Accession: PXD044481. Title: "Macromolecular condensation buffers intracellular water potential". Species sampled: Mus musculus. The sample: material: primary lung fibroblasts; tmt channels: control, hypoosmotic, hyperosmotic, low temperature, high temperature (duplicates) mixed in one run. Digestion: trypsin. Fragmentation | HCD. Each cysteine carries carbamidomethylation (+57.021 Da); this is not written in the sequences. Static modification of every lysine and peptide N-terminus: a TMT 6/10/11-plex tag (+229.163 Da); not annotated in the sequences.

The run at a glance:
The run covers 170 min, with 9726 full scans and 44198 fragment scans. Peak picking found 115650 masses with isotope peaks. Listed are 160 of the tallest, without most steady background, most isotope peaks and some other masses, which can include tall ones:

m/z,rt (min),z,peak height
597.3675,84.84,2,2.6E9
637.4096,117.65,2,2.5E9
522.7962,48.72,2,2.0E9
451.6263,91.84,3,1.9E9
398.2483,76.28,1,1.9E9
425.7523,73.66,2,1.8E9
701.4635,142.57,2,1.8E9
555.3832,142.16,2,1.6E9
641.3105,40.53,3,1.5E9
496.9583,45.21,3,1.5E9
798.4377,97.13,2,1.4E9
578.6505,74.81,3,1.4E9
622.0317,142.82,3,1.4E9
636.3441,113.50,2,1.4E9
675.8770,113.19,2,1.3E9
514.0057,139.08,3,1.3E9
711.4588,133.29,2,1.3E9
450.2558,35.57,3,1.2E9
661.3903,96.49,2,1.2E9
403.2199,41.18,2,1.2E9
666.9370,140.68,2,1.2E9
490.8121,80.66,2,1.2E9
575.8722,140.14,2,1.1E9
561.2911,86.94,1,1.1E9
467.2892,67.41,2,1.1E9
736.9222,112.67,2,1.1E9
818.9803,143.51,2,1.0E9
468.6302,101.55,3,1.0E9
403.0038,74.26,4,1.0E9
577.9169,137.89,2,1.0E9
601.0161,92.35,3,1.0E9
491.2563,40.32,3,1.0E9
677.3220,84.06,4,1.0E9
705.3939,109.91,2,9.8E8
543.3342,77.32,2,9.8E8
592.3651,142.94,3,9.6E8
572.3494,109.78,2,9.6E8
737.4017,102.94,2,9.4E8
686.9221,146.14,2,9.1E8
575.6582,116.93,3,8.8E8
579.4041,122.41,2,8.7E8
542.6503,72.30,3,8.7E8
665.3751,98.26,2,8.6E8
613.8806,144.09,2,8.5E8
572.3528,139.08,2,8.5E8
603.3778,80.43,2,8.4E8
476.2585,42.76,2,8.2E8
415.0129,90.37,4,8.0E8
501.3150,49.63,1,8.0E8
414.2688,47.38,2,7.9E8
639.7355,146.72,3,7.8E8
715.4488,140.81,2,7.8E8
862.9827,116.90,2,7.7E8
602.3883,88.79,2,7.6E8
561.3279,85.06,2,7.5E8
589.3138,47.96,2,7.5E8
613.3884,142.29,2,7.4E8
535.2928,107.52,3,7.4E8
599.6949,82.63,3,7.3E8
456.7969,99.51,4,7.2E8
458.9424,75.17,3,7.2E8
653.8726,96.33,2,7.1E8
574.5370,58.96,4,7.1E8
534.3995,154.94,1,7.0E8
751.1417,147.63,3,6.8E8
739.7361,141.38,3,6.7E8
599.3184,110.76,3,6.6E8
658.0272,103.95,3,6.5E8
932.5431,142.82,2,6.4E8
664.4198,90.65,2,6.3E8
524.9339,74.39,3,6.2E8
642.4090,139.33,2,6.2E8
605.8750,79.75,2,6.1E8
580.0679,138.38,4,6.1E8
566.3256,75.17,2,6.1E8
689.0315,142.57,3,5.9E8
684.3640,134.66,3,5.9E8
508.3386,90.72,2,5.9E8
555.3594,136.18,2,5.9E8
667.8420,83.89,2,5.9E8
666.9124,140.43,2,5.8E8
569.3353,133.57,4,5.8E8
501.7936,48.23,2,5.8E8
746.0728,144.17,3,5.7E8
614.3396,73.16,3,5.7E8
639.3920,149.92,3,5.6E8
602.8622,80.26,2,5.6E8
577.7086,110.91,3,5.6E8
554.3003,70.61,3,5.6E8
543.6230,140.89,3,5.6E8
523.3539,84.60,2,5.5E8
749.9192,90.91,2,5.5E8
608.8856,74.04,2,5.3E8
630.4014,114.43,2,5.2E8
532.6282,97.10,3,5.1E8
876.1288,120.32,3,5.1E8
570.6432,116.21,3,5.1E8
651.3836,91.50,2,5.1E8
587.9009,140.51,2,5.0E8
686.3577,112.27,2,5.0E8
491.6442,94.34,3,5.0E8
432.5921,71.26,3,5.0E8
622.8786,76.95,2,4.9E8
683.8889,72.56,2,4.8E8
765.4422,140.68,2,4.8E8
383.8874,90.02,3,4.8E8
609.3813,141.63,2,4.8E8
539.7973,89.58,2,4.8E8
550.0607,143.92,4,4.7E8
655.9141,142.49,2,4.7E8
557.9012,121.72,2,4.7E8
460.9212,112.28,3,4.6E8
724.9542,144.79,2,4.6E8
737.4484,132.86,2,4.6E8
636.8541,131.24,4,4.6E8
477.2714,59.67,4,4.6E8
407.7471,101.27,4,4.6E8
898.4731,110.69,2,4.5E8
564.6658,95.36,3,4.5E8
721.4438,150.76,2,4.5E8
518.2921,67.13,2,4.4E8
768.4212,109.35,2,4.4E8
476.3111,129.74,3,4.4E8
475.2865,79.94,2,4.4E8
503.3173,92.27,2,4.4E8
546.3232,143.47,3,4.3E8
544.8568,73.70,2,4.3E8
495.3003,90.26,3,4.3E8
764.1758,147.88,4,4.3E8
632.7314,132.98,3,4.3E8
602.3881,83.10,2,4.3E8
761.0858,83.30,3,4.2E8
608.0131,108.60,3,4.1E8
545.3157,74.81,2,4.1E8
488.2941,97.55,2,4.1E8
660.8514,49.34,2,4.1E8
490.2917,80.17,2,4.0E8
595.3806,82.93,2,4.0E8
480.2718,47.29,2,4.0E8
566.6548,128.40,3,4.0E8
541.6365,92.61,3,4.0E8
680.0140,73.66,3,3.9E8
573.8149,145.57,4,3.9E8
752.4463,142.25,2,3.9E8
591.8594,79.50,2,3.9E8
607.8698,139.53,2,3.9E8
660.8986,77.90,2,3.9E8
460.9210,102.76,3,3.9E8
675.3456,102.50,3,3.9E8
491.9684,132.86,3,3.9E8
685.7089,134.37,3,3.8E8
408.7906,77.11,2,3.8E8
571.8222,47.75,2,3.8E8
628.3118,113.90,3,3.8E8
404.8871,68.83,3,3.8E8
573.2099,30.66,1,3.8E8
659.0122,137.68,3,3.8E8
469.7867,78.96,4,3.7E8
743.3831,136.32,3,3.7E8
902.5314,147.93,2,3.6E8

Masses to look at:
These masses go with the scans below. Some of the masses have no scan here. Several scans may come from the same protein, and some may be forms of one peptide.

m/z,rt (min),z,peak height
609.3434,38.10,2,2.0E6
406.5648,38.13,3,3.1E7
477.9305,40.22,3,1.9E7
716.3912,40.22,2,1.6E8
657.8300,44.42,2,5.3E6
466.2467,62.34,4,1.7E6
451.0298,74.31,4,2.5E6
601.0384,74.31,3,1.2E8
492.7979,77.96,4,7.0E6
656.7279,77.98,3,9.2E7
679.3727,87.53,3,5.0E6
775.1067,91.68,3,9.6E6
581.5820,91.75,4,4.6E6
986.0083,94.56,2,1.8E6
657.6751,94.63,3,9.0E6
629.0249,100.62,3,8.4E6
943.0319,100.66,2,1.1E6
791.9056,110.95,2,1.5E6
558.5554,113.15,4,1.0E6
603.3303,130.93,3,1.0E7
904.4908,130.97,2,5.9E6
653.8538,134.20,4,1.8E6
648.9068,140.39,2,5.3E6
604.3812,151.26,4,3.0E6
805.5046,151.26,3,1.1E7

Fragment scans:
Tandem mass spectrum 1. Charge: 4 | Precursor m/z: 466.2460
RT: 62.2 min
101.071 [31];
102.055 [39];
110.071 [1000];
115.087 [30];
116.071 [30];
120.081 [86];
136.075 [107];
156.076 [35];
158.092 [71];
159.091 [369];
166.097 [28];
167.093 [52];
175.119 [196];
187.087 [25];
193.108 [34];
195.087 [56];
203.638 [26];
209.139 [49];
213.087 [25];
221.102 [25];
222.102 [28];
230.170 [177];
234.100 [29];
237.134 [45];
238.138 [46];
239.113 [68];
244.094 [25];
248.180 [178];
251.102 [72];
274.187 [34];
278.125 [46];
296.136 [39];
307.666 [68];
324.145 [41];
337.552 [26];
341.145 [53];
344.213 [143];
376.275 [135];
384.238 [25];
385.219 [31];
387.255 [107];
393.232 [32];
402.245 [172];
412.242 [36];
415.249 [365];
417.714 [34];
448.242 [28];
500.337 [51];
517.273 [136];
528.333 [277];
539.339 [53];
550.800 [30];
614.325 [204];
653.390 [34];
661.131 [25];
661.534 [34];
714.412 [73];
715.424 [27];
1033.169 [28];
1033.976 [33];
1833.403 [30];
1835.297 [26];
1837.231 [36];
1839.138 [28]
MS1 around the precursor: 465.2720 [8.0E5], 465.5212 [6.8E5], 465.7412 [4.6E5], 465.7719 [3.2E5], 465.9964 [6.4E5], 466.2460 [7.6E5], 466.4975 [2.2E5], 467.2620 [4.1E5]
Rank 1: NALWHTGHTPDQVR with an M+1 precursor
Estimated probability: 99%
Next best: n/a
From: Thrombospondin-3 (Thbs3, Q05895)
Peak labels: y1 (175.119), y2 (274.187), y3 (402.245), y4 (517.273), y5 (614.325), y5++ (307.666), b1 (344.213), b2 (415.249), b3 (528.333), b4 (714.412), y1-NH3 (158.092), y3-H2O (384.238), y3-NH3 (385.219), y7-H2O++ (417.714), a2 (387.255), a3 (500.337), int(GH-CO) (167.093), int(GH) (195.087), int(PD) (213.087), int(HT-H2O) (221.102), int(HT) (239.113), int(DQ) (244.094), int(HTG-H2O) (278.125), int(HTG) (296.136), int(WH) (324.145), int(PDQ) (341.145), immonium Q (101.071), immonium H (110.071), immonium W (159.091), whole tag (230.170)

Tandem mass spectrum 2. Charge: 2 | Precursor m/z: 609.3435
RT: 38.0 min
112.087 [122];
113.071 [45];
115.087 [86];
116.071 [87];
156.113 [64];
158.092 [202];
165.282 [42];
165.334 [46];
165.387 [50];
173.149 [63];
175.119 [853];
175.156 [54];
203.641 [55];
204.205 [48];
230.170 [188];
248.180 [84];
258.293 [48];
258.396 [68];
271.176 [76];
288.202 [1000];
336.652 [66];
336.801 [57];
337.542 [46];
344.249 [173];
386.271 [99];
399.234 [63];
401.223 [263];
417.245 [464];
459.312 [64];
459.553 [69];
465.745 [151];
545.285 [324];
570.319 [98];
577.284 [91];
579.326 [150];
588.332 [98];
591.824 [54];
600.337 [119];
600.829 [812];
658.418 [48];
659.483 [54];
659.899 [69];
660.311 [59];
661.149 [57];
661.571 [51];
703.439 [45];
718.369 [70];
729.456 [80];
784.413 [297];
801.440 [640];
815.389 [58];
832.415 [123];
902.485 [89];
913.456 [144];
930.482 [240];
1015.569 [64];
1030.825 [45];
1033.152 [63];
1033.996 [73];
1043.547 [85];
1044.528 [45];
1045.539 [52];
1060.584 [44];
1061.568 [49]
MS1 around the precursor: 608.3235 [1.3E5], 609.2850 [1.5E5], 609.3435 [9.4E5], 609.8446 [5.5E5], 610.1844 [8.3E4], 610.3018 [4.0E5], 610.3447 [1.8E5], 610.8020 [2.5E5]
Rank 1: RNSVDELR
Estimated probability: 98%
Next best: n/a
From: CD2-associated protein (Cd2ap, Q9JLQ0)
Peak labels: y1 (175.119), y2 (288.202), y3 (417.245), y6 (718.369), y7 (832.415), b1 (386.271), b5 (801.440), b5++ (401.223), b6 (930.482), b6++ (465.745), y1-NH3 (158.092), y2-NH3 (271.176), y3-H2O (399.234), y7-NH3 (815.389), b3-NH3 (570.319), b5-NH3 (784.413), b6-NH3 (913.456), a6 (902.485), p-H2O++ (600.337), p-NH3++ (600.829), immonium R-NH3 (112.087), whole tag (230.170)

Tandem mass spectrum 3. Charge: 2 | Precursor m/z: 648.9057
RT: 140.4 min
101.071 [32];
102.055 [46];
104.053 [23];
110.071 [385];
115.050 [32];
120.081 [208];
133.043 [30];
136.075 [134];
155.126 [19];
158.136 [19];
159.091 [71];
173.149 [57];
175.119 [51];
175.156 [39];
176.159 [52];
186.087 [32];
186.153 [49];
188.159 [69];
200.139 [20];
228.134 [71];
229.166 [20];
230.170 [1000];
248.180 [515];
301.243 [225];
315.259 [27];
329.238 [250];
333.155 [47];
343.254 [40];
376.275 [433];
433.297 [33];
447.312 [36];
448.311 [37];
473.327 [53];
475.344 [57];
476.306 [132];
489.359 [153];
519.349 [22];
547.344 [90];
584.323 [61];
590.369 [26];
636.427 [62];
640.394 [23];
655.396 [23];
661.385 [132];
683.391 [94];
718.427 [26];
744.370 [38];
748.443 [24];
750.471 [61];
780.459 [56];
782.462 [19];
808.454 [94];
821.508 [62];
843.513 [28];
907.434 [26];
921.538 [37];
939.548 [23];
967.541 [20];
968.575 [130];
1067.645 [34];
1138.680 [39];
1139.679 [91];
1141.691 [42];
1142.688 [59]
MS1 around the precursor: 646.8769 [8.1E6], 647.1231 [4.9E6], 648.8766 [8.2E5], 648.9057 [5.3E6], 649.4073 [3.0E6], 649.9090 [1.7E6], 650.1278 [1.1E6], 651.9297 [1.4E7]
Rank 1: VFANFLK
Estimated probability: 99%
Next best: n/a
From: Glucosaminyl-phosphatidylinositol-acyltransferase PIGW (Pigw, Q8C398)
Peak labels: y1 (376.275), y2 (489.359), y3 (636.427), y4 (750.471), y5 (821.508), y6 (968.575), b1 (329.238), b2 (476.306), b3 (547.344), b4 (661.385), b5 (808.454), b6 (921.538), a1 (301.243), a2 (448.311), a3 (519.349), a5 (780.459), p-NH3++ (640.394), int(FAN) (333.155), immonium F (120.081), whole tag (230.170)

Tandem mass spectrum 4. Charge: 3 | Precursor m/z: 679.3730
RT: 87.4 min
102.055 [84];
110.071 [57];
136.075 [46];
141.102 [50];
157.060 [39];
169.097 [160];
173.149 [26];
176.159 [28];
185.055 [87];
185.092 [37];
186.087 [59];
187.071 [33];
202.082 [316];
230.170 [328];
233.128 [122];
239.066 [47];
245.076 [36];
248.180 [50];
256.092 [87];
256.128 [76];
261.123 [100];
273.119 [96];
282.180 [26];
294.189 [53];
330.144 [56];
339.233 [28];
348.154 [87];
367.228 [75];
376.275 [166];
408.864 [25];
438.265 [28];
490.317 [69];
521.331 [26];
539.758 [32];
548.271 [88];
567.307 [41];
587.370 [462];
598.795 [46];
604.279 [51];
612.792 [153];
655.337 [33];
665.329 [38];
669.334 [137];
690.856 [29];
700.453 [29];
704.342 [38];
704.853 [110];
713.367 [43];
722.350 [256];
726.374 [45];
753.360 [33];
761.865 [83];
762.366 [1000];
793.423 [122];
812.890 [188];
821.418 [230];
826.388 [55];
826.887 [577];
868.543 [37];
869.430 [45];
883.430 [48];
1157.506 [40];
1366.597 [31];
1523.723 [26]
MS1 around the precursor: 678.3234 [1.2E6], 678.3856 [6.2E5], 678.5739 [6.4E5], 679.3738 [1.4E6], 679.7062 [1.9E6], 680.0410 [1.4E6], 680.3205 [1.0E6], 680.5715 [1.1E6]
Rank 1: SSSSSGVPYSPAIPNK
Estimated probability: 99%
Next best: n/a
From: Exocyst complex component 7 (Exoc7, O35250)
Peak labels: y1 (376.275), y2 (490.317), y3 (587.370), y3++ (294.189), y4 (700.453), y6 (868.543), b5 (665.329), b6 (722.350), b7 (821.418), b6-H2O (704.342), a7 (793.423), int(SPA) (256.128), int(PAI) (282.180), int(PYS-H2O) (330.144), int(PYS) (348.154), immonium Y (136.075), whole tag (230.170)

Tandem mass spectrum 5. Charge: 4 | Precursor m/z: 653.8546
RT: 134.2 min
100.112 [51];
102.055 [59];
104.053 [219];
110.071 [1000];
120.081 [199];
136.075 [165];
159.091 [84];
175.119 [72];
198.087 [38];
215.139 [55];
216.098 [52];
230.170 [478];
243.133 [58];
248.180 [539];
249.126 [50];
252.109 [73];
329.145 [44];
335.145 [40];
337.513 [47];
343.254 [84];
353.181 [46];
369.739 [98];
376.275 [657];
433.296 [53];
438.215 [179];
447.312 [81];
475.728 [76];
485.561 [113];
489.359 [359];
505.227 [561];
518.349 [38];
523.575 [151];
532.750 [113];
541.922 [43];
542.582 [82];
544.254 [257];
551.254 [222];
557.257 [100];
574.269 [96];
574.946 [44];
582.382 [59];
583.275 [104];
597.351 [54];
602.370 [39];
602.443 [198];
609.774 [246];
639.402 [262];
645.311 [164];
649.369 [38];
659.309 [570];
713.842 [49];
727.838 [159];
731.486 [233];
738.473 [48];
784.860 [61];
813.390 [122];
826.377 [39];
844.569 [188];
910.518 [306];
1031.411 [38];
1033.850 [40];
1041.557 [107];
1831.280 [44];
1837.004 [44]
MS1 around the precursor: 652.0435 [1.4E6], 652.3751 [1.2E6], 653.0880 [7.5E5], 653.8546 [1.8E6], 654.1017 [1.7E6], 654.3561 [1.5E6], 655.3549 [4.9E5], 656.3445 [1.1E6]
Rank 1: CDVRDPDMVHNTVLELIK
Estimated probability: 99%
Next best: n/a
From: 2,4-dienoyl-CoA reductase [(3E)-enoyl-CoA-producing], mitochondrial (Decr1, Q9CQ62)
Peak labels: y1 (376.275), y2 (489.359), y3 (602.443), y4 (731.486), y5 (844.569), b2 (505.227), b5++ (438.215), b7++ (544.254), b8++ (609.774), b9++ (659.309), b10++ (727.838), b10+++ (485.561), b11++ (784.860), b11+++ (523.575), b12+++ (557.257), b12-H2O++ (826.377), int(NT-H2O) (198.087), int(LE-CO) (215.139), int(NT) (216.098), int(LE) (243.133), int(HN) (252.109), immonium E (102.055), immonium M (104.053), immonium H (110.071), whole tag (230.170)

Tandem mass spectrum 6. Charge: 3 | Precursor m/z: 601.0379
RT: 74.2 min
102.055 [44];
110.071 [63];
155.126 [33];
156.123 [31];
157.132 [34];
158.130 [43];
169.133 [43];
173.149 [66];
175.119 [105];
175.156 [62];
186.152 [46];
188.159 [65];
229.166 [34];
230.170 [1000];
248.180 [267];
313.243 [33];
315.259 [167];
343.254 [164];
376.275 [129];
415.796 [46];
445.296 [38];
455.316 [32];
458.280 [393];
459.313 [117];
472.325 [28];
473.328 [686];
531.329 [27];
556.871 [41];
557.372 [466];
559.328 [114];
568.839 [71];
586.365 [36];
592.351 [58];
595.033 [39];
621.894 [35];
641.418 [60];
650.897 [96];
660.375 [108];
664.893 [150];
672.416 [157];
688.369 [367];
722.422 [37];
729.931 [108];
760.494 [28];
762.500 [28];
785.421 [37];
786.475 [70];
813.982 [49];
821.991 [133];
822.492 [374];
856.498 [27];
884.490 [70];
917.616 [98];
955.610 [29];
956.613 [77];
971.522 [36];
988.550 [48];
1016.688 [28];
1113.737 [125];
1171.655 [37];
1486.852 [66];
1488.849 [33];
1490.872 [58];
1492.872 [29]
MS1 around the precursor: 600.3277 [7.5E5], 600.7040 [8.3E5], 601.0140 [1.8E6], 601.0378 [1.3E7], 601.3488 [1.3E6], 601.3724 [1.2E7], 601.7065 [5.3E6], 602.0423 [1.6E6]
Rank 1: IDTEPVSKPK
Estimated probability: 99%
Next best: n/a
From: CD2-associated protein (Cd2ap, Q9JLQ0)
Peak labels: y1 (376.275), y2 (473.328), y3++ (415.796), y4 (917.616), y4++ (459.313), y5 (1016.688), y6 (1113.737), y6++ (557.372), y7++ (621.894), y8++ (672.416), y9++ (729.931), b1 (343.254), b2 (458.280), b3 (559.328), b4 (688.369), b5 (785.421), b6 (884.490), b7 (971.522), b8++ (664.893), y2-H2O (455.316), a1 (315.259), a3 (531.329), a4 (660.375), a6 (856.498), p-H2O+++ (595.033), int(SK) (445.296), int(PVSK) (641.418), immonium E (102.055), whole tag (230.170)

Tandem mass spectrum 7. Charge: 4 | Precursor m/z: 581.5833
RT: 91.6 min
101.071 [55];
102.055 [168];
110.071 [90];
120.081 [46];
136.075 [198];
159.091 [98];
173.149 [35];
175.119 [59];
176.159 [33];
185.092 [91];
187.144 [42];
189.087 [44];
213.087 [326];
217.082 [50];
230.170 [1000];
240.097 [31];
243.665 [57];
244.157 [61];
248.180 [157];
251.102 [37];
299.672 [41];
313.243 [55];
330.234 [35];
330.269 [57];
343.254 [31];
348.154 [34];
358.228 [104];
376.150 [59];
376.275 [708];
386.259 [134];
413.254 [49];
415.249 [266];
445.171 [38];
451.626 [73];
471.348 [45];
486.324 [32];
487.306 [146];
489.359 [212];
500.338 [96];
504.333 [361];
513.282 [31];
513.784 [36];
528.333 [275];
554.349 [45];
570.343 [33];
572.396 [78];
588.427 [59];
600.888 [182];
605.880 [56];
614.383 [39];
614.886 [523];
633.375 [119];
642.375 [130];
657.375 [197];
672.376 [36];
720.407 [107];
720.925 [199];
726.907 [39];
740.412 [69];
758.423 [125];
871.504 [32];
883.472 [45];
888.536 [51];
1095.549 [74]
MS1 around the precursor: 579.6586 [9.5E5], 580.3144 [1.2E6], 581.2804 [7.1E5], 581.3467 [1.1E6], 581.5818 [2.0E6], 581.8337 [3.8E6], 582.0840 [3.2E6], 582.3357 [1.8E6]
Rank 1: QGLETLKPDYSEQK
Estimated probability: 99%
Next best: n/a
From: FMR1-interacting protein NUFIP2 (Nufip2, Q5F2E7)
Peak labels: y1 (376.275), y2 (504.333), y3 (633.375), y4 (720.407), y5 (883.472), y7 (1095.549), y8++ (726.907), b1 (358.228), b2 (415.249), b3 (528.333), b4 (657.375), b5 (758.423), b6 (871.504), b7++ (614.886), b9++ (720.925), y2-H2O (486.324), y2-NH3 (487.306), y2-NH3++ (244.157), b5-H2O (740.412), b7-H2O++ (605.880), a1 (330.234), a3 (500.338), int(PD-CO) (185.092), int(SE-CO) (189.087), int(PD) (213.087), int(SE) (217.082), int(YS) (251.102), int(PDY) (376.150), int(LK) (471.348), int(KPD) (570.343), int(TLK) (572.396), immonium Q (101.071), immonium E (102.055), immonium Y (136.075), whole tag (230.170)

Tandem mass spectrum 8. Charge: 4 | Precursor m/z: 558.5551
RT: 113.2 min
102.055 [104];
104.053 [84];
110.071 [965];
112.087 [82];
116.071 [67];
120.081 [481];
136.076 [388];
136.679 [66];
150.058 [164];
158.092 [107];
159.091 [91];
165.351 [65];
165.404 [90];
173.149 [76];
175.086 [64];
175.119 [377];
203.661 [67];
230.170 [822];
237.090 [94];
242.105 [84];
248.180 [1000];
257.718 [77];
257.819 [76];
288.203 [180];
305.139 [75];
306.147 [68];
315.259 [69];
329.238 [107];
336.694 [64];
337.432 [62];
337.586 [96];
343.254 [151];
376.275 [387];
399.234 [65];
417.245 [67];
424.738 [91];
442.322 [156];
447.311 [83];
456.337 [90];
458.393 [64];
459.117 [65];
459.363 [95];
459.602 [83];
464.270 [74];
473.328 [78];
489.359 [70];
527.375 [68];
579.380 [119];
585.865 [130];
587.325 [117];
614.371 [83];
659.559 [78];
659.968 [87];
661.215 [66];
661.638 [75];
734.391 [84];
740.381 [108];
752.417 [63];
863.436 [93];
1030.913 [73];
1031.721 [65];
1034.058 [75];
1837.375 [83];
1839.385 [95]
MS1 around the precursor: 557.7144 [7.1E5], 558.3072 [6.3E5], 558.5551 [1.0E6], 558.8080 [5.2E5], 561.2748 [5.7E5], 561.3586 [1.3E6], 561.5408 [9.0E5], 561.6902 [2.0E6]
Rank 1: no peptide assigned

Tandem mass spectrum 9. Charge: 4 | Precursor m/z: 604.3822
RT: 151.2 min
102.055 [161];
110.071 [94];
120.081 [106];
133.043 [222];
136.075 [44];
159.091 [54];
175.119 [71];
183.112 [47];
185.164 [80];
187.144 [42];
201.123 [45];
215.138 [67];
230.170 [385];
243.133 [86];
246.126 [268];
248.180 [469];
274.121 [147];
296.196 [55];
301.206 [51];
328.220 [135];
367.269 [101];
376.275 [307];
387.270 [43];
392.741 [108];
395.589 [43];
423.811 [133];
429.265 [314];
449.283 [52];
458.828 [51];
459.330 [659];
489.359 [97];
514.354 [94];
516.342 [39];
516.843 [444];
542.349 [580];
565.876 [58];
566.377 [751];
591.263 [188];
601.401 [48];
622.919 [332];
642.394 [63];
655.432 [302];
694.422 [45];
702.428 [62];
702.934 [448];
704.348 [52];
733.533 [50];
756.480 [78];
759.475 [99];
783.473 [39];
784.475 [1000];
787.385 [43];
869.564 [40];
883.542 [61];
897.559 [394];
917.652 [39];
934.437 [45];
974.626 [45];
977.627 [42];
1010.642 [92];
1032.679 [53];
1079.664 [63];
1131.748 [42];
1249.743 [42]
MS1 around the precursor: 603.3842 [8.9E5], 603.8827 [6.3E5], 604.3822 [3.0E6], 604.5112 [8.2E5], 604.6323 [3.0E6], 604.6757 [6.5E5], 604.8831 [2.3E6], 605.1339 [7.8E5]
Rank 1: AQIIELLCIVDALKK
Estimated probability: 99%
Next best: n/a
From: CD2-associated protein (Cd2ap, Q9JLQ0)
Peak labels: y1 (376.275), y2 (733.533), y2++ (367.269), y3++ (423.811), y4 (917.652), y4++ (459.330), y5 (1032.679), y5++ (516.843), y6 (1131.748), y6++ (566.377), y7++ (622.919), y8++ (702.934), y9++ (759.475), b1 (301.206), b2 (429.265), b3 (542.349), b4 (655.432), b5 (784.475), b6 (897.559), b7 (1010.642), y8-NH3++ (694.422), a3 (514.354), a5 (756.480), a6 (869.564), int(IE-CO) (215.138), int(IE) (243.133), int(LC-CO) (246.126), int(LC) (274.121), immonium E (102.055), immonium C(cam) (133.043), whole tag (230.170)

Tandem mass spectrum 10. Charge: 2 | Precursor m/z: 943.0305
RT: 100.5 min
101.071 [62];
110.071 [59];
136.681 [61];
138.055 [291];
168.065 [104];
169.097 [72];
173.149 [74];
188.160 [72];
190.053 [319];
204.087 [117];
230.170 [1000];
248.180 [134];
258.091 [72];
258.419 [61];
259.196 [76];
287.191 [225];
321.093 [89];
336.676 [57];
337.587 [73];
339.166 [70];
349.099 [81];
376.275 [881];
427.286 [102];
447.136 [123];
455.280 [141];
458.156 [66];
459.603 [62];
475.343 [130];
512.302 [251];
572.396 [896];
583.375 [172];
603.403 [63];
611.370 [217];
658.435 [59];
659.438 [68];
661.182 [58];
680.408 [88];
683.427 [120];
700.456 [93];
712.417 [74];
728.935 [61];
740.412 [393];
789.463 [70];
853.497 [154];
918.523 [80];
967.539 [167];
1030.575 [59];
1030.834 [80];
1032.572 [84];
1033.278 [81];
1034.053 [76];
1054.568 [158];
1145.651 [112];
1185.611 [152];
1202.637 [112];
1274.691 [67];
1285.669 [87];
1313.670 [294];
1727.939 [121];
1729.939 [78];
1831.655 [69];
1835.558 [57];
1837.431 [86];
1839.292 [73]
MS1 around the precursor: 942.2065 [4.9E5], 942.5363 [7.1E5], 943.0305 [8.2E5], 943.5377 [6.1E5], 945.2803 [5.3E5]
Rank 1: GPAGVELNSMQPVK
Estimated probability: 99%
Next best: n/a
From: Solute carrier family 2, facilitated glucose transporter member 3 (Slc2a3, P32037)
Peak labels: y1 (376.275), y2 (475.343), y3 (572.396), y4 (700.456), y6 (918.523), y7 (1032.572), y8 (1145.651), y9 (1274.691), b1 (287.191), b3 (455.280), b4 (512.302), b5 (611.370), b6 (740.412), b7 (853.497), b8 (967.539), b9 (1054.568), b10 (1185.611), b11 (1313.670), y4-NH3 (683.427), a1 (259.196), a3 (427.286), a5 (583.375), a6 (712.417), a11 (1285.669), int(PA) (169.097), immonium Q (101.071), whole tag (230.170)

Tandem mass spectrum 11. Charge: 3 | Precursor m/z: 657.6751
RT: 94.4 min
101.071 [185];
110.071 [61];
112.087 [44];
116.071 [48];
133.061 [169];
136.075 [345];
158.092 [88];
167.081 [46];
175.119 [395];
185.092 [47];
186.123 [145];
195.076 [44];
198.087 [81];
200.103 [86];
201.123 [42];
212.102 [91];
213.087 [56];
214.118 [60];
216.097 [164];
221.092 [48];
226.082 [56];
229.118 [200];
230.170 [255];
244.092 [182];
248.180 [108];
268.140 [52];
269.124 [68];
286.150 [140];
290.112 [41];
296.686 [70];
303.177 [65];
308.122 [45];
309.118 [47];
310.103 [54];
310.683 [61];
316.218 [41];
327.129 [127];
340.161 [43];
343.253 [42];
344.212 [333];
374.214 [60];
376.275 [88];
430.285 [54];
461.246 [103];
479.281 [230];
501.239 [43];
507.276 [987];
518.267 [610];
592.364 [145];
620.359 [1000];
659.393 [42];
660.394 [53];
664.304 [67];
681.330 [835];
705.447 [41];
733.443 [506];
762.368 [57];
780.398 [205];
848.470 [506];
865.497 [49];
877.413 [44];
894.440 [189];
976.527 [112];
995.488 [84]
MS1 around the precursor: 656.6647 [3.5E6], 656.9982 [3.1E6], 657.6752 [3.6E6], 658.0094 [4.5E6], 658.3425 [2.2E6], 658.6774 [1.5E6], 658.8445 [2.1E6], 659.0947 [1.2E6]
Rank 1: NYILDQTNVYGSAQR
Estimated probability: 99%
Next best: n/a
From: Heterogeneous nuclear ribonucleoprotein U-like protein 1 (Hnrnpul1, Q8VDM6)
Peak labels: y1 (175.119), y2 (303.177), y3 (374.214), y4 (461.246), y5 (518.267), y6 (681.330), y7 (780.398), y8 (894.440), y9 (995.488), b1 (344.212), b2 (507.276), b3 (620.359), b4 (733.443), b5 (848.470), b6 (976.527), y1-NH3 (158.092), y2-NH3 (286.150), y5-NH3 (501.239), y6-NH3 (664.304), y8-NH3 (877.413), a1 (316.218), a2 (479.281), a3 (592.364), a4 (705.447), int(NV-CO) (186.123), int(TN-H2O) (198.087), int(AQ) (200.103), int(LD-CO) (201.123), int(NV) (214.118), int(TN) (216.097), int(YG) (221.092), int(LD) (229.118), int(DQ) (244.092), int(YGS-H2O) (290.112), int(YGS) (308.122), immonium Q (101.071), immonium R-NH3 (112.087), immonium Y (136.075), whole tag (230.170)

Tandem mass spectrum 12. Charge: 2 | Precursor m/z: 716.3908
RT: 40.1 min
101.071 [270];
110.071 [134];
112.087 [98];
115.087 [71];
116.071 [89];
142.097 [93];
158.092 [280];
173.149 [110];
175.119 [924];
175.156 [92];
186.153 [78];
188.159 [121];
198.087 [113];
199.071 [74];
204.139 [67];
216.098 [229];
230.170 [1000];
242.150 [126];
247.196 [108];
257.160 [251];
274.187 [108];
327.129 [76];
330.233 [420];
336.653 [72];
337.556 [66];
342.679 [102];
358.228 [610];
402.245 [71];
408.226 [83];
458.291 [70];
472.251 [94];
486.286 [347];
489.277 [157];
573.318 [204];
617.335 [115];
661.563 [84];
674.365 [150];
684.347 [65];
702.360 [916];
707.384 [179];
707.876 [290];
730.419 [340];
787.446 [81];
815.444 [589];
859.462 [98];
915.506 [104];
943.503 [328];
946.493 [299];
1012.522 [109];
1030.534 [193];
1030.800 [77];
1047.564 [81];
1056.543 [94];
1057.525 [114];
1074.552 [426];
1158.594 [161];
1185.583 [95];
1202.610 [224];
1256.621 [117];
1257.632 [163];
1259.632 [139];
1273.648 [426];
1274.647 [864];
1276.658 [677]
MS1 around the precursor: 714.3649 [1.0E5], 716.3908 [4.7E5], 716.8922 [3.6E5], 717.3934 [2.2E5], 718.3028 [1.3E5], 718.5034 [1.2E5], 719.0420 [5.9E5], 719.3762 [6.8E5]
Rank 1: QQSELQSQVR
Estimated probability: 99%
Next best: n/a
From: LIM and SH3 domain protein 1 (Lasp1, Q61792)
Peak labels: y1 (175.119), y2 (274.187), y3 (402.245), y4 (489.277), y5 (617.335), y6 (730.419), y7 (859.462), y8 (946.493), y9 (1074.552), b1 (358.228), b2 (486.286), b3 (573.318), b4 (702.360), b5 (815.444), b6 (943.503), b7 (1030.534), b8 (1158.594), y1-NH3 (158.092), y2-NH3 (257.160), y4-NH3 (472.251), y9-H2O (1056.543), y9-NH3 (1057.525), b4-H2O (684.347), b7-H2O (1012.522), a1 (330.233), a2 (458.291), a4 (674.365), a5 (787.446), a6 (915.506), p-H2O++ (707.384), p-NH3++ (707.876), int(QS-H2O) (198.087), int(QS) (216.098), int(LQ) (242.150), immonium Q (101.071), immonium R-NH3 (112.087), whole tag (230.170)

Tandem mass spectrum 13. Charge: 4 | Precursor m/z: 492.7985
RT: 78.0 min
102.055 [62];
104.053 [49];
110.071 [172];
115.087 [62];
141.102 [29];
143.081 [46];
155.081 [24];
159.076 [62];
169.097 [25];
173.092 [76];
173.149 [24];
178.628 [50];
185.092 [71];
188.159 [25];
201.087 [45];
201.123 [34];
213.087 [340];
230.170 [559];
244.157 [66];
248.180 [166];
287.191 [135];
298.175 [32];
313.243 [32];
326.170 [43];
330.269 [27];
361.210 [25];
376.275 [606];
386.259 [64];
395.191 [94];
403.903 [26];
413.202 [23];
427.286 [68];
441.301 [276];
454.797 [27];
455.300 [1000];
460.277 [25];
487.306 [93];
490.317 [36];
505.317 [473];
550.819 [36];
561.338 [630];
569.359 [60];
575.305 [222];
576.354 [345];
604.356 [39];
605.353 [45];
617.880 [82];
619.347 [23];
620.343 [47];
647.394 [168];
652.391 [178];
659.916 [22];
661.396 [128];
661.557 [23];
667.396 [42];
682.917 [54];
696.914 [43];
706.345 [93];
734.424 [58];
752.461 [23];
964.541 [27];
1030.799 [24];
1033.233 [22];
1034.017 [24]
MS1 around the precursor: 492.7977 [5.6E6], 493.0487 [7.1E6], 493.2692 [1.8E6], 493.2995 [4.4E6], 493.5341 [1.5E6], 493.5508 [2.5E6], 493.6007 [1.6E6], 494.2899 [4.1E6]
Rank 1: GPAPKPDLSAAEK
Estimated probability: 99%
Next best: n/a
From: CD2-associated protein (Cd2ap, Q9JLQ0)
Peak labels: y1 (376.275), y2 (505.317), y3 (576.354), y4 (647.394), y5 (734.424), b1 (287.191), b5++ (455.300), b7++ (561.338), b8++ (617.880), b9++ (661.396), b10++ (696.914), y2-H2O (487.306), y2-H2O++ (244.157), b9-H2O++ (652.391), a3 (427.286), int(AA-CO) (115.087), int(PA-CO) (141.102), int(AA) (143.081), int(SA) (159.076), int(PA) (169.097), int(AE-CO) (173.092), int(PD-CO) (185.092), int(AE) (201.087), int(LS) (201.123), int(PD) (213.087), int(PDL) (326.170), int(PDLS) (413.202), int(PKPD) (667.396), immonium E (102.055), whole tag (230.170)

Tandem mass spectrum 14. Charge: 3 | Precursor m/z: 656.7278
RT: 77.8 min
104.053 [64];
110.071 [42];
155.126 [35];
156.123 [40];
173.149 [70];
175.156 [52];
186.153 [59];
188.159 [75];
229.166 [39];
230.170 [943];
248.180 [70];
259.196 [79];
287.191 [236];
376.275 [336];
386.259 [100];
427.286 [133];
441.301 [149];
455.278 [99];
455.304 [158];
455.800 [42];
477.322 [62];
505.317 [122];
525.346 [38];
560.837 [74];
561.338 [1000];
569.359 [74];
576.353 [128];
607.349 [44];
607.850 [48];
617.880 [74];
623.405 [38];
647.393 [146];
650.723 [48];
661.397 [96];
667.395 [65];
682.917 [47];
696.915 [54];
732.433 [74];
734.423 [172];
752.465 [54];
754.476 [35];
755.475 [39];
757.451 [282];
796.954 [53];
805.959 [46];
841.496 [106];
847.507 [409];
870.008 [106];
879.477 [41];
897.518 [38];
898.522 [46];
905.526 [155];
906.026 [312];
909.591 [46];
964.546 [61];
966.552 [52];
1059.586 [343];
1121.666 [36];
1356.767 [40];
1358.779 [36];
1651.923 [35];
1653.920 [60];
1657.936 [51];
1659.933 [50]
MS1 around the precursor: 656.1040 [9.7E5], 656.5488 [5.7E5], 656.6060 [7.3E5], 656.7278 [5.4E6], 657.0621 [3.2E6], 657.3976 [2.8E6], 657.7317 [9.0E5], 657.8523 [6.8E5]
Same neutral mass as scan 13, in a different charge state and at about the same time. The peaks in common include that scan's b8++, b9++, b10++, y1, y2, y3, y4 and y5.
Rank 1: GPAPKPDLSAAEK
Estimated probability: 99%
Next best: n/a
From: CD2-associated protein (Cd2ap, Q9JLQ0)
Peak labels: y1 (376.275), y2 (505.317), y3 (576.353), y4 (647.393), y5 (734.423), y6 (847.507), y8 (1059.586), y10++ (757.451), y12++ (841.496), b1 (287.191), b3 (455.278), b5 (909.591), b7 (1121.666), b7++ (561.338), b8++ (617.880), b9++ (661.397), b10++ (696.915), b11++ (732.433), b12++ (796.954), a1 (259.196), a3 (427.286), p-H2O+++ (650.723), int(PAPK) (623.405), int(PKPD) (667.395), whole tag (230.170)

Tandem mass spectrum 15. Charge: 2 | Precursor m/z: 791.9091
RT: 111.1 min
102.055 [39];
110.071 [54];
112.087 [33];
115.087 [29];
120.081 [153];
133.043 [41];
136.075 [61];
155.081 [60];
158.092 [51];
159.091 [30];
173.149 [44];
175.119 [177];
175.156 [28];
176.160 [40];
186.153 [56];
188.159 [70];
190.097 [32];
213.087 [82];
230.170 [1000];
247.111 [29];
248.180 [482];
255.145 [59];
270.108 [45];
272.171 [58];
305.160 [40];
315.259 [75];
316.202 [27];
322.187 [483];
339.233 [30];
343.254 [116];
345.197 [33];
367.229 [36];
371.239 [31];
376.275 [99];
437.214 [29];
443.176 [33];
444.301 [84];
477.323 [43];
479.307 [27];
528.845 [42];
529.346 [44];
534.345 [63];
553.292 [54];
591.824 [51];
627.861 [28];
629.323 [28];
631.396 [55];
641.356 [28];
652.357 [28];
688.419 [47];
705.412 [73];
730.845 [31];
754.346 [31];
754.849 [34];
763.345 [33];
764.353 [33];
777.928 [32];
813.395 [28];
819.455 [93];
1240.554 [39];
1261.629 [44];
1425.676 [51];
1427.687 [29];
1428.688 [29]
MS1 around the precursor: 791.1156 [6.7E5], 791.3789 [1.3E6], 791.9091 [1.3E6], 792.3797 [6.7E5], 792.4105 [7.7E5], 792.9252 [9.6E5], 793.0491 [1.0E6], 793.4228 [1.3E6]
Rank 1: LTFNNPTEDFR
Estimated probability: 99%
Next best: n/a
From: Protein AF-9 (Mllt3, A2AM29)
Peak labels: y1 (175.119), y2 (322.187), y3 (437.214), y6 (764.353), y10 (1240.554), b1 (343.254), b2 (444.301), b4 (705.412), b5 (819.455), b9 (1261.629), y1-NH3 (158.092), y2-NH3 (305.160), a1 (315.259), int(PTED) (443.176), immonium E (102.055), immonium R-NH3 (112.087), immonium F (120.081), whole tag (230.170)

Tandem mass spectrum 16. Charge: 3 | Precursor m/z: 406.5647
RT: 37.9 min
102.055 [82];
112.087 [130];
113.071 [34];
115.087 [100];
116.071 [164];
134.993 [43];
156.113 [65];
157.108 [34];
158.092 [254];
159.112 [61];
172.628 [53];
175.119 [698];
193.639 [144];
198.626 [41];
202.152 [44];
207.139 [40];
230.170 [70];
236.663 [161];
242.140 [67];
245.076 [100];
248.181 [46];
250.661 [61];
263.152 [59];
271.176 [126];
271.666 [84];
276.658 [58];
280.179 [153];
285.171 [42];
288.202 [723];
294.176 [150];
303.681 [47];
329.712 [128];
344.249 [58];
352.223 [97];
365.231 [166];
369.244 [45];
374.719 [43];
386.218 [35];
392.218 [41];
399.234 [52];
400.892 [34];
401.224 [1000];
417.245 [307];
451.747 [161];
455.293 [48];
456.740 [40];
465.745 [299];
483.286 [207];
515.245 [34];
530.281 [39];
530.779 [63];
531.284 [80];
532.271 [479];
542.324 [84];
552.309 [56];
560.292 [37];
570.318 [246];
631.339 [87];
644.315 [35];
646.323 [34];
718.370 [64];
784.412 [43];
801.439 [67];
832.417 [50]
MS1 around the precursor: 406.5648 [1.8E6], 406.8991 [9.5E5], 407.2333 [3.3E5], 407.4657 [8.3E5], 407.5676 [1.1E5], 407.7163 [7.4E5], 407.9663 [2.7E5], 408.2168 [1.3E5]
Same neutral mass as scan 2, at another charge and at about the same time. The peaks in common include scan 2's b5, b5++, b6++, y1, y2, y3, y6 and y7.
Rank 1: RNSVDELR
Estimated probability: 99%
Next best: n/a
From: CD2-associated protein (Cd2ap, Q9JLQ0)
Peak labels: y1 (175.119), y2 (288.202), y3 (417.245), y4 (532.271), y5 (631.339), y6 (718.370), y7 (832.417), b1++ (193.639), b2++ (250.661), b3++ (294.176), b5 (801.439), b5++ (401.224), b6++ (465.745), y1-H2O (157.108), y1-NH3 (158.092), y2-NH3 (271.176), y3-H2O (399.234), y4-NH3 (515.245), b2-NH3 (483.286), b3-NH3 (570.318), b3-H2O++ (285.171), b5-NH3 (784.412), b5-H2O++ (392.218), b6-H2O++ (456.740), p-NH3+++ (400.892), int(DE) (245.076), immonium E (102.055), immonium R-NH3 (112.087), whole tag (230.170)

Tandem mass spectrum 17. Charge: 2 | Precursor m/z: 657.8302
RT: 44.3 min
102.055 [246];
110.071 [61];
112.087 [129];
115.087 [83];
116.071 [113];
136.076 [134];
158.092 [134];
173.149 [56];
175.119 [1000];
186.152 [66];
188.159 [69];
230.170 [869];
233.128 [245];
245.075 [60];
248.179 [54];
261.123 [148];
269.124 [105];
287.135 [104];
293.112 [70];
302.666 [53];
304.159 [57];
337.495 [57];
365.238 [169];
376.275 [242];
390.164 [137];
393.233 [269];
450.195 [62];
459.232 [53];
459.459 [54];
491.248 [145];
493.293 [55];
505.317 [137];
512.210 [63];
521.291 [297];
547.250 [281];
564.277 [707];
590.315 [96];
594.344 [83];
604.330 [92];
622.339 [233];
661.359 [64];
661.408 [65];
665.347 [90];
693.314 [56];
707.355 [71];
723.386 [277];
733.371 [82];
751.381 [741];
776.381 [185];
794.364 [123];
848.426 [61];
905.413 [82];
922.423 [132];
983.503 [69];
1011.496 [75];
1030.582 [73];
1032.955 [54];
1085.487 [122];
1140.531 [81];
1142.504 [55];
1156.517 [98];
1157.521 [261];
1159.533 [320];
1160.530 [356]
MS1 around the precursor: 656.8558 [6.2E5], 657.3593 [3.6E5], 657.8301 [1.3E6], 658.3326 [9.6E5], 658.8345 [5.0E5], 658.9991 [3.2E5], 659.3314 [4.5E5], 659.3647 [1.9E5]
Rank 1: YQTEPYER
Estimated probability: 99%
Next best: n/a
From: Peptidyl-prolyl cis-trans isomerase-like 4 (Ppil4, Q9CXG3)
Peak labels: y1 (175.119), y2 (304.159), y4 (564.277), y5 (693.314), y6 (794.364), y7 (922.423), b1 (393.233), b2 (521.291), b3 (622.339), b4 (751.381), b5 (848.426), b6 (1011.496), b7 (1140.531), y1-NH3 (158.092), y2-NH3 (287.135), y3-NH3 (450.195), y4-NH3 (547.250), b3-H2O (604.330), b4-H2O (733.371), a1 (365.238), a2 (493.293), a3 (594.344), a4 (723.386), a6 (983.503), int(PY-CO) (233.128), int(PY) (261.123), int(YE) (293.112), int(EPY) (390.164), immonium E (102.055), immonium R-NH3 (112.087), immonium Y (136.076), whole tag (230.170)

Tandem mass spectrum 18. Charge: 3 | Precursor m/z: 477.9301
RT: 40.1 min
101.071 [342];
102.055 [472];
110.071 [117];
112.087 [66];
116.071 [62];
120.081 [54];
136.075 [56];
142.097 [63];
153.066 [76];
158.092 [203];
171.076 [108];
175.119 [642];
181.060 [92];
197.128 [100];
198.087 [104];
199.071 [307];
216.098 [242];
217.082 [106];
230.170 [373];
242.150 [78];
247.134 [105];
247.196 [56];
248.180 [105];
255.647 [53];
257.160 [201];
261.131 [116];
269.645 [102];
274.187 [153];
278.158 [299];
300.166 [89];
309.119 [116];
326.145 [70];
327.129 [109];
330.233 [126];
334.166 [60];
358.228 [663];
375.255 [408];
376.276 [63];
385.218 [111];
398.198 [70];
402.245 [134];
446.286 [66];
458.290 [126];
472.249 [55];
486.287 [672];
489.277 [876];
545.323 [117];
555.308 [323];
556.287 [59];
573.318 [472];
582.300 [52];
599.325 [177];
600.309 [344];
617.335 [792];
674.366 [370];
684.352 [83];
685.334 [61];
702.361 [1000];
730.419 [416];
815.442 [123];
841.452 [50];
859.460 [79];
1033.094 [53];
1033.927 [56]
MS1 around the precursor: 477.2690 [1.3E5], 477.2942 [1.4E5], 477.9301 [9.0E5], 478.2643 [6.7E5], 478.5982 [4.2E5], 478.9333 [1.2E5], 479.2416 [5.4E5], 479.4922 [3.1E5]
Same neutral mass as scan 12, at another charge and at about the same time. Recurring here: that scan's b5, y1, y2, y3, y4, y5, y6 and y7.
Rank 1: QQSELQSQVR
Estimated probability: 99%
Next best: n/a
From: LIM and SH3 domain protein 1 (Lasp1, Q61792)
Peak labels: y1 (175.119), y2 (274.187), y3 (402.245), y4 (489.277), y5 (617.335), y6 (730.419), y7 (859.460), b1 (358.228), b2 (486.287), b3 (573.318), b4 (702.361), b5 (815.442), y1-NH3 (158.092), y2-NH3 (257.160), y3-NH3 (385.218), y5-H2O (599.325), y5-NH3 (600.309), y5-H2O++ (300.166), y7-H2O (841.452), b3-H2O (555.308), b3-NH3 (556.287), b4-H2O (684.352), b4-NH3 (685.334), a1 (330.233), a2 (458.290), a3 (545.323), a4 (674.366), p-NH3+++ (472.249), int(QS-H2O) (198.087), int(SE-H2O) (199.071), int(QS) (216.098), int(SE) (217.082), int(LQ) (242.150), immonium Q (101.071), immonium E (102.055), immonium R-NH3 (112.087), whole tag (230.170)

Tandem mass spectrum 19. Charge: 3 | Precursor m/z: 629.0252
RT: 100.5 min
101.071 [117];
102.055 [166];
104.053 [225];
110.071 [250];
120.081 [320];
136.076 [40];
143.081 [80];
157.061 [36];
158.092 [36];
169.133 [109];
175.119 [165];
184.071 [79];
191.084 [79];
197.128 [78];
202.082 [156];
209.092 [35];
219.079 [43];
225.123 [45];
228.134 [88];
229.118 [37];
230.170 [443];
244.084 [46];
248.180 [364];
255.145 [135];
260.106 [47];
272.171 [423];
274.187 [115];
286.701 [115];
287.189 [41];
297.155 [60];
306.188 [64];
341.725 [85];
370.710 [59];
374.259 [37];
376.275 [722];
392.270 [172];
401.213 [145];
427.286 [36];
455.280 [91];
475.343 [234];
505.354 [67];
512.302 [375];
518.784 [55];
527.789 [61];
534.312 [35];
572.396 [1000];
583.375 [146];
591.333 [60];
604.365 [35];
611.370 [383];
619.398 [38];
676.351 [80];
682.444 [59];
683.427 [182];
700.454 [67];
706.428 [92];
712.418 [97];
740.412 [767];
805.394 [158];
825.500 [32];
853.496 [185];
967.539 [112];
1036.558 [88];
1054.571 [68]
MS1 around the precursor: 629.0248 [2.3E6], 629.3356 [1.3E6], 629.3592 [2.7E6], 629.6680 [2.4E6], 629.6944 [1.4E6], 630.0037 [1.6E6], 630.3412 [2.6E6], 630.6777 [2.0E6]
The same neutral mass as scan 10, in a different charge state and at about the same time. Shared peaks include scan 10's b6, b7, b8, b9, y1, y2, y3 and y4.
Rank 1: GPAGVELNSMQPVK
Estimated probability: 99%
Next best: n/a
From: Solute carrier family 2, facilitated glucose transporter member 3 (Slc2a3, P32037)
Peak labels: y1 (376.275), y2 (475.343), y3 (572.396), y3++ (286.701), y4 (700.454), b1 (287.189), b3 (455.280), b4 (512.302), b5 (611.370), b6 (740.412), b7 (853.496), b8 (967.539), b9 (1054.571), y4-H2O (682.444), y4-NH3 (683.427), b9-H2O (1036.558), a3 (427.286), a5 (583.375), a6 (712.418), a7 (825.500), int(PV-CO) (169.133), int(NS-H2O) (184.071), int(SM-CO) (191.084), int(PV) (197.128), int(NS) (202.082), int(SM) (219.079), int(LN) (228.134), int(VE) (229.118), int(MQ) (260.106), immonium Q (101.071), immonium E (102.055), immonium M (104.053), whole tag (230.170)

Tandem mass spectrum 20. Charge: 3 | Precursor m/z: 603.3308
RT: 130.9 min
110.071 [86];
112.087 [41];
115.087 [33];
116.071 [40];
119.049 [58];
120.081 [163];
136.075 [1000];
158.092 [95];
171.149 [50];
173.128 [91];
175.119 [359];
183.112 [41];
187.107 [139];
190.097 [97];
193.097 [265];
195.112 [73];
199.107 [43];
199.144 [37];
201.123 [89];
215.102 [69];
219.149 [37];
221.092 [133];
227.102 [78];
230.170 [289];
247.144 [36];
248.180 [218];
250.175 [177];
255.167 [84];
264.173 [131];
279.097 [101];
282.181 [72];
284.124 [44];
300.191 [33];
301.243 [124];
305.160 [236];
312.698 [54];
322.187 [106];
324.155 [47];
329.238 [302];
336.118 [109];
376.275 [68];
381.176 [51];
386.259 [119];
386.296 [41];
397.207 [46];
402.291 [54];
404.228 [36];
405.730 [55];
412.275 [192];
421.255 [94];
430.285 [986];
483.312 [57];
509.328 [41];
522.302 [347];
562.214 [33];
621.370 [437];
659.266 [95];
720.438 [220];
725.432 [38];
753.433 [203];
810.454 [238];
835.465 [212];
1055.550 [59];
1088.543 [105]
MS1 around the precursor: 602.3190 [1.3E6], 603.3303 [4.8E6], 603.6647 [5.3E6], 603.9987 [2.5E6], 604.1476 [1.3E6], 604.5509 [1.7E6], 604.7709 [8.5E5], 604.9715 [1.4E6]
Rank 1: VTPPEGYDVVTVFR
Estimated probability: 99%
Next best: n/a
From: PDZ and LIM domain protein 1 (Pdlim1, O70400)
Peak labels: y1 (175.119), y2 (322.187), y3 (421.255), y4 (522.302), y5 (621.370), y6 (720.438), y7 (835.465), y9 (1055.550), b1 (329.238), b2 (430.285), b5 (753.433), b6 (810.454), b8 (1088.543), y1-NH3 (158.092), y2-NH3 (305.160), y3-NH3 (404.228), b2-H2O (412.275), b3-H2O (509.328), a1 (301.243), a2 (402.291), int(VV-CO) (171.149), int(VT-CO) (173.128), int(VT-H2O) (183.112), int(DV-CO) (187.107), int(GY-CO) (193.097), int(PP) (195.112), int(TP) (199.107), int(VV) (199.144), int(VT) (201.123), int(DV) (215.102), int(VF-CO) (219.149), int(GY) (221.092), int(PE) (227.102), int(VF) (247.144), int(YD) (279.097), int(VVT-H2O) (282.181), int(PEG) (284.124), int(VVT) (300.191), int(PPE) (324.155), int(GYD) (336.118), int(PPEG) (381.176), int(PEGYD) (562.214), int(PPEGYD) (659.266), immonium R-NH3 (112.087), immonium F (120.081), immonium Y (136.075), whole tag (230.170)

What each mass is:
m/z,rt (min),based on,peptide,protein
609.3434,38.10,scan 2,RNSVDELR,Cd2ap
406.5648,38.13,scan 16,RNSVDELR,Cd2ap
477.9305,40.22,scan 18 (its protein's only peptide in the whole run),QQSELQSQVR,Lasp1 (rests on one peptide)
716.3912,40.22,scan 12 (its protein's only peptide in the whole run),QQSELQSQVR,Lasp1 (rests on one peptide)
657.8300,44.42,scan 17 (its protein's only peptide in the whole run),YQTEPYER,Ppil4 (rests on one peptide)
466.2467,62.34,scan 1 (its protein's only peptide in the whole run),NALWHTGHTPDQVR with an M+1 precursor,Thbs3 (rests on one peptide)
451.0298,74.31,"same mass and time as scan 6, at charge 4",IDTEPVSKPK,Cd2ap
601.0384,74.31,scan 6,IDTEPVSKPK,Cd2ap
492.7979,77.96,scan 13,GPAPKPDLSAAEK,Cd2ap
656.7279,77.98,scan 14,GPAPKPDLSAAEK,Cd2ap
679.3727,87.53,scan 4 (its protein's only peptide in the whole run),SSSSSGVPYSPAIPNK,Exoc7 (rests on one peptide)
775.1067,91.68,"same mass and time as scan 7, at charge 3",QGLETLKPDYSEQK,Nufip2
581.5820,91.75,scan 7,QGLETLKPDYSEQK,Nufip2
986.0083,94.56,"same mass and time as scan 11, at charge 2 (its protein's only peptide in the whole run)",NYILDQTNVYGSAQR,Hnrnpul1 (rests on one peptide)
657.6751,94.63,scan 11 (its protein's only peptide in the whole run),NYILDQTNVYGSAQR,Hnrnpul1 (rests on one peptide)
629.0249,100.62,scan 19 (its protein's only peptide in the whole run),GPAGVELNSMQPVK,Slc2a3 (rests on one peptide)
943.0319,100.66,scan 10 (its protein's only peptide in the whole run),GPAGVELNSMQPVK,Slc2a3 (rests on one peptide)
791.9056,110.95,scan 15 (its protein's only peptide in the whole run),LTFNNPTEDFR,Mllt3 (rests on one peptide)
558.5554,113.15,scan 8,unassigned,-
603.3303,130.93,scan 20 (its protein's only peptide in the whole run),VTPPEGYDVVTVFR,Pdlim1 (rests on one peptide)
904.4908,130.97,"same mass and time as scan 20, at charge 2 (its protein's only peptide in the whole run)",VTPPEGYDVVTVFR,Pdlim1 (rests on one peptide)
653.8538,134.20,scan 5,CDVRDPDMVHNTVLELIK,Decr1
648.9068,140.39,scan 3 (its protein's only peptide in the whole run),VFANFLK,Pigw (rests on one peptide)
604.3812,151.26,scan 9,AQIIELLCIVDALKK,Cd2ap
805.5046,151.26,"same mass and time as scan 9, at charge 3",AQIIELLCIVDALKK,Cd2ap

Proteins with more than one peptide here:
- Scans 2, 6, 9, 13, 14 and 16: 4 peptides of CD2-associated protein (Cd2ap, Q9JLQ0). These scans cover residues 347-359, 437-446 and 578-600 of its 637 residues.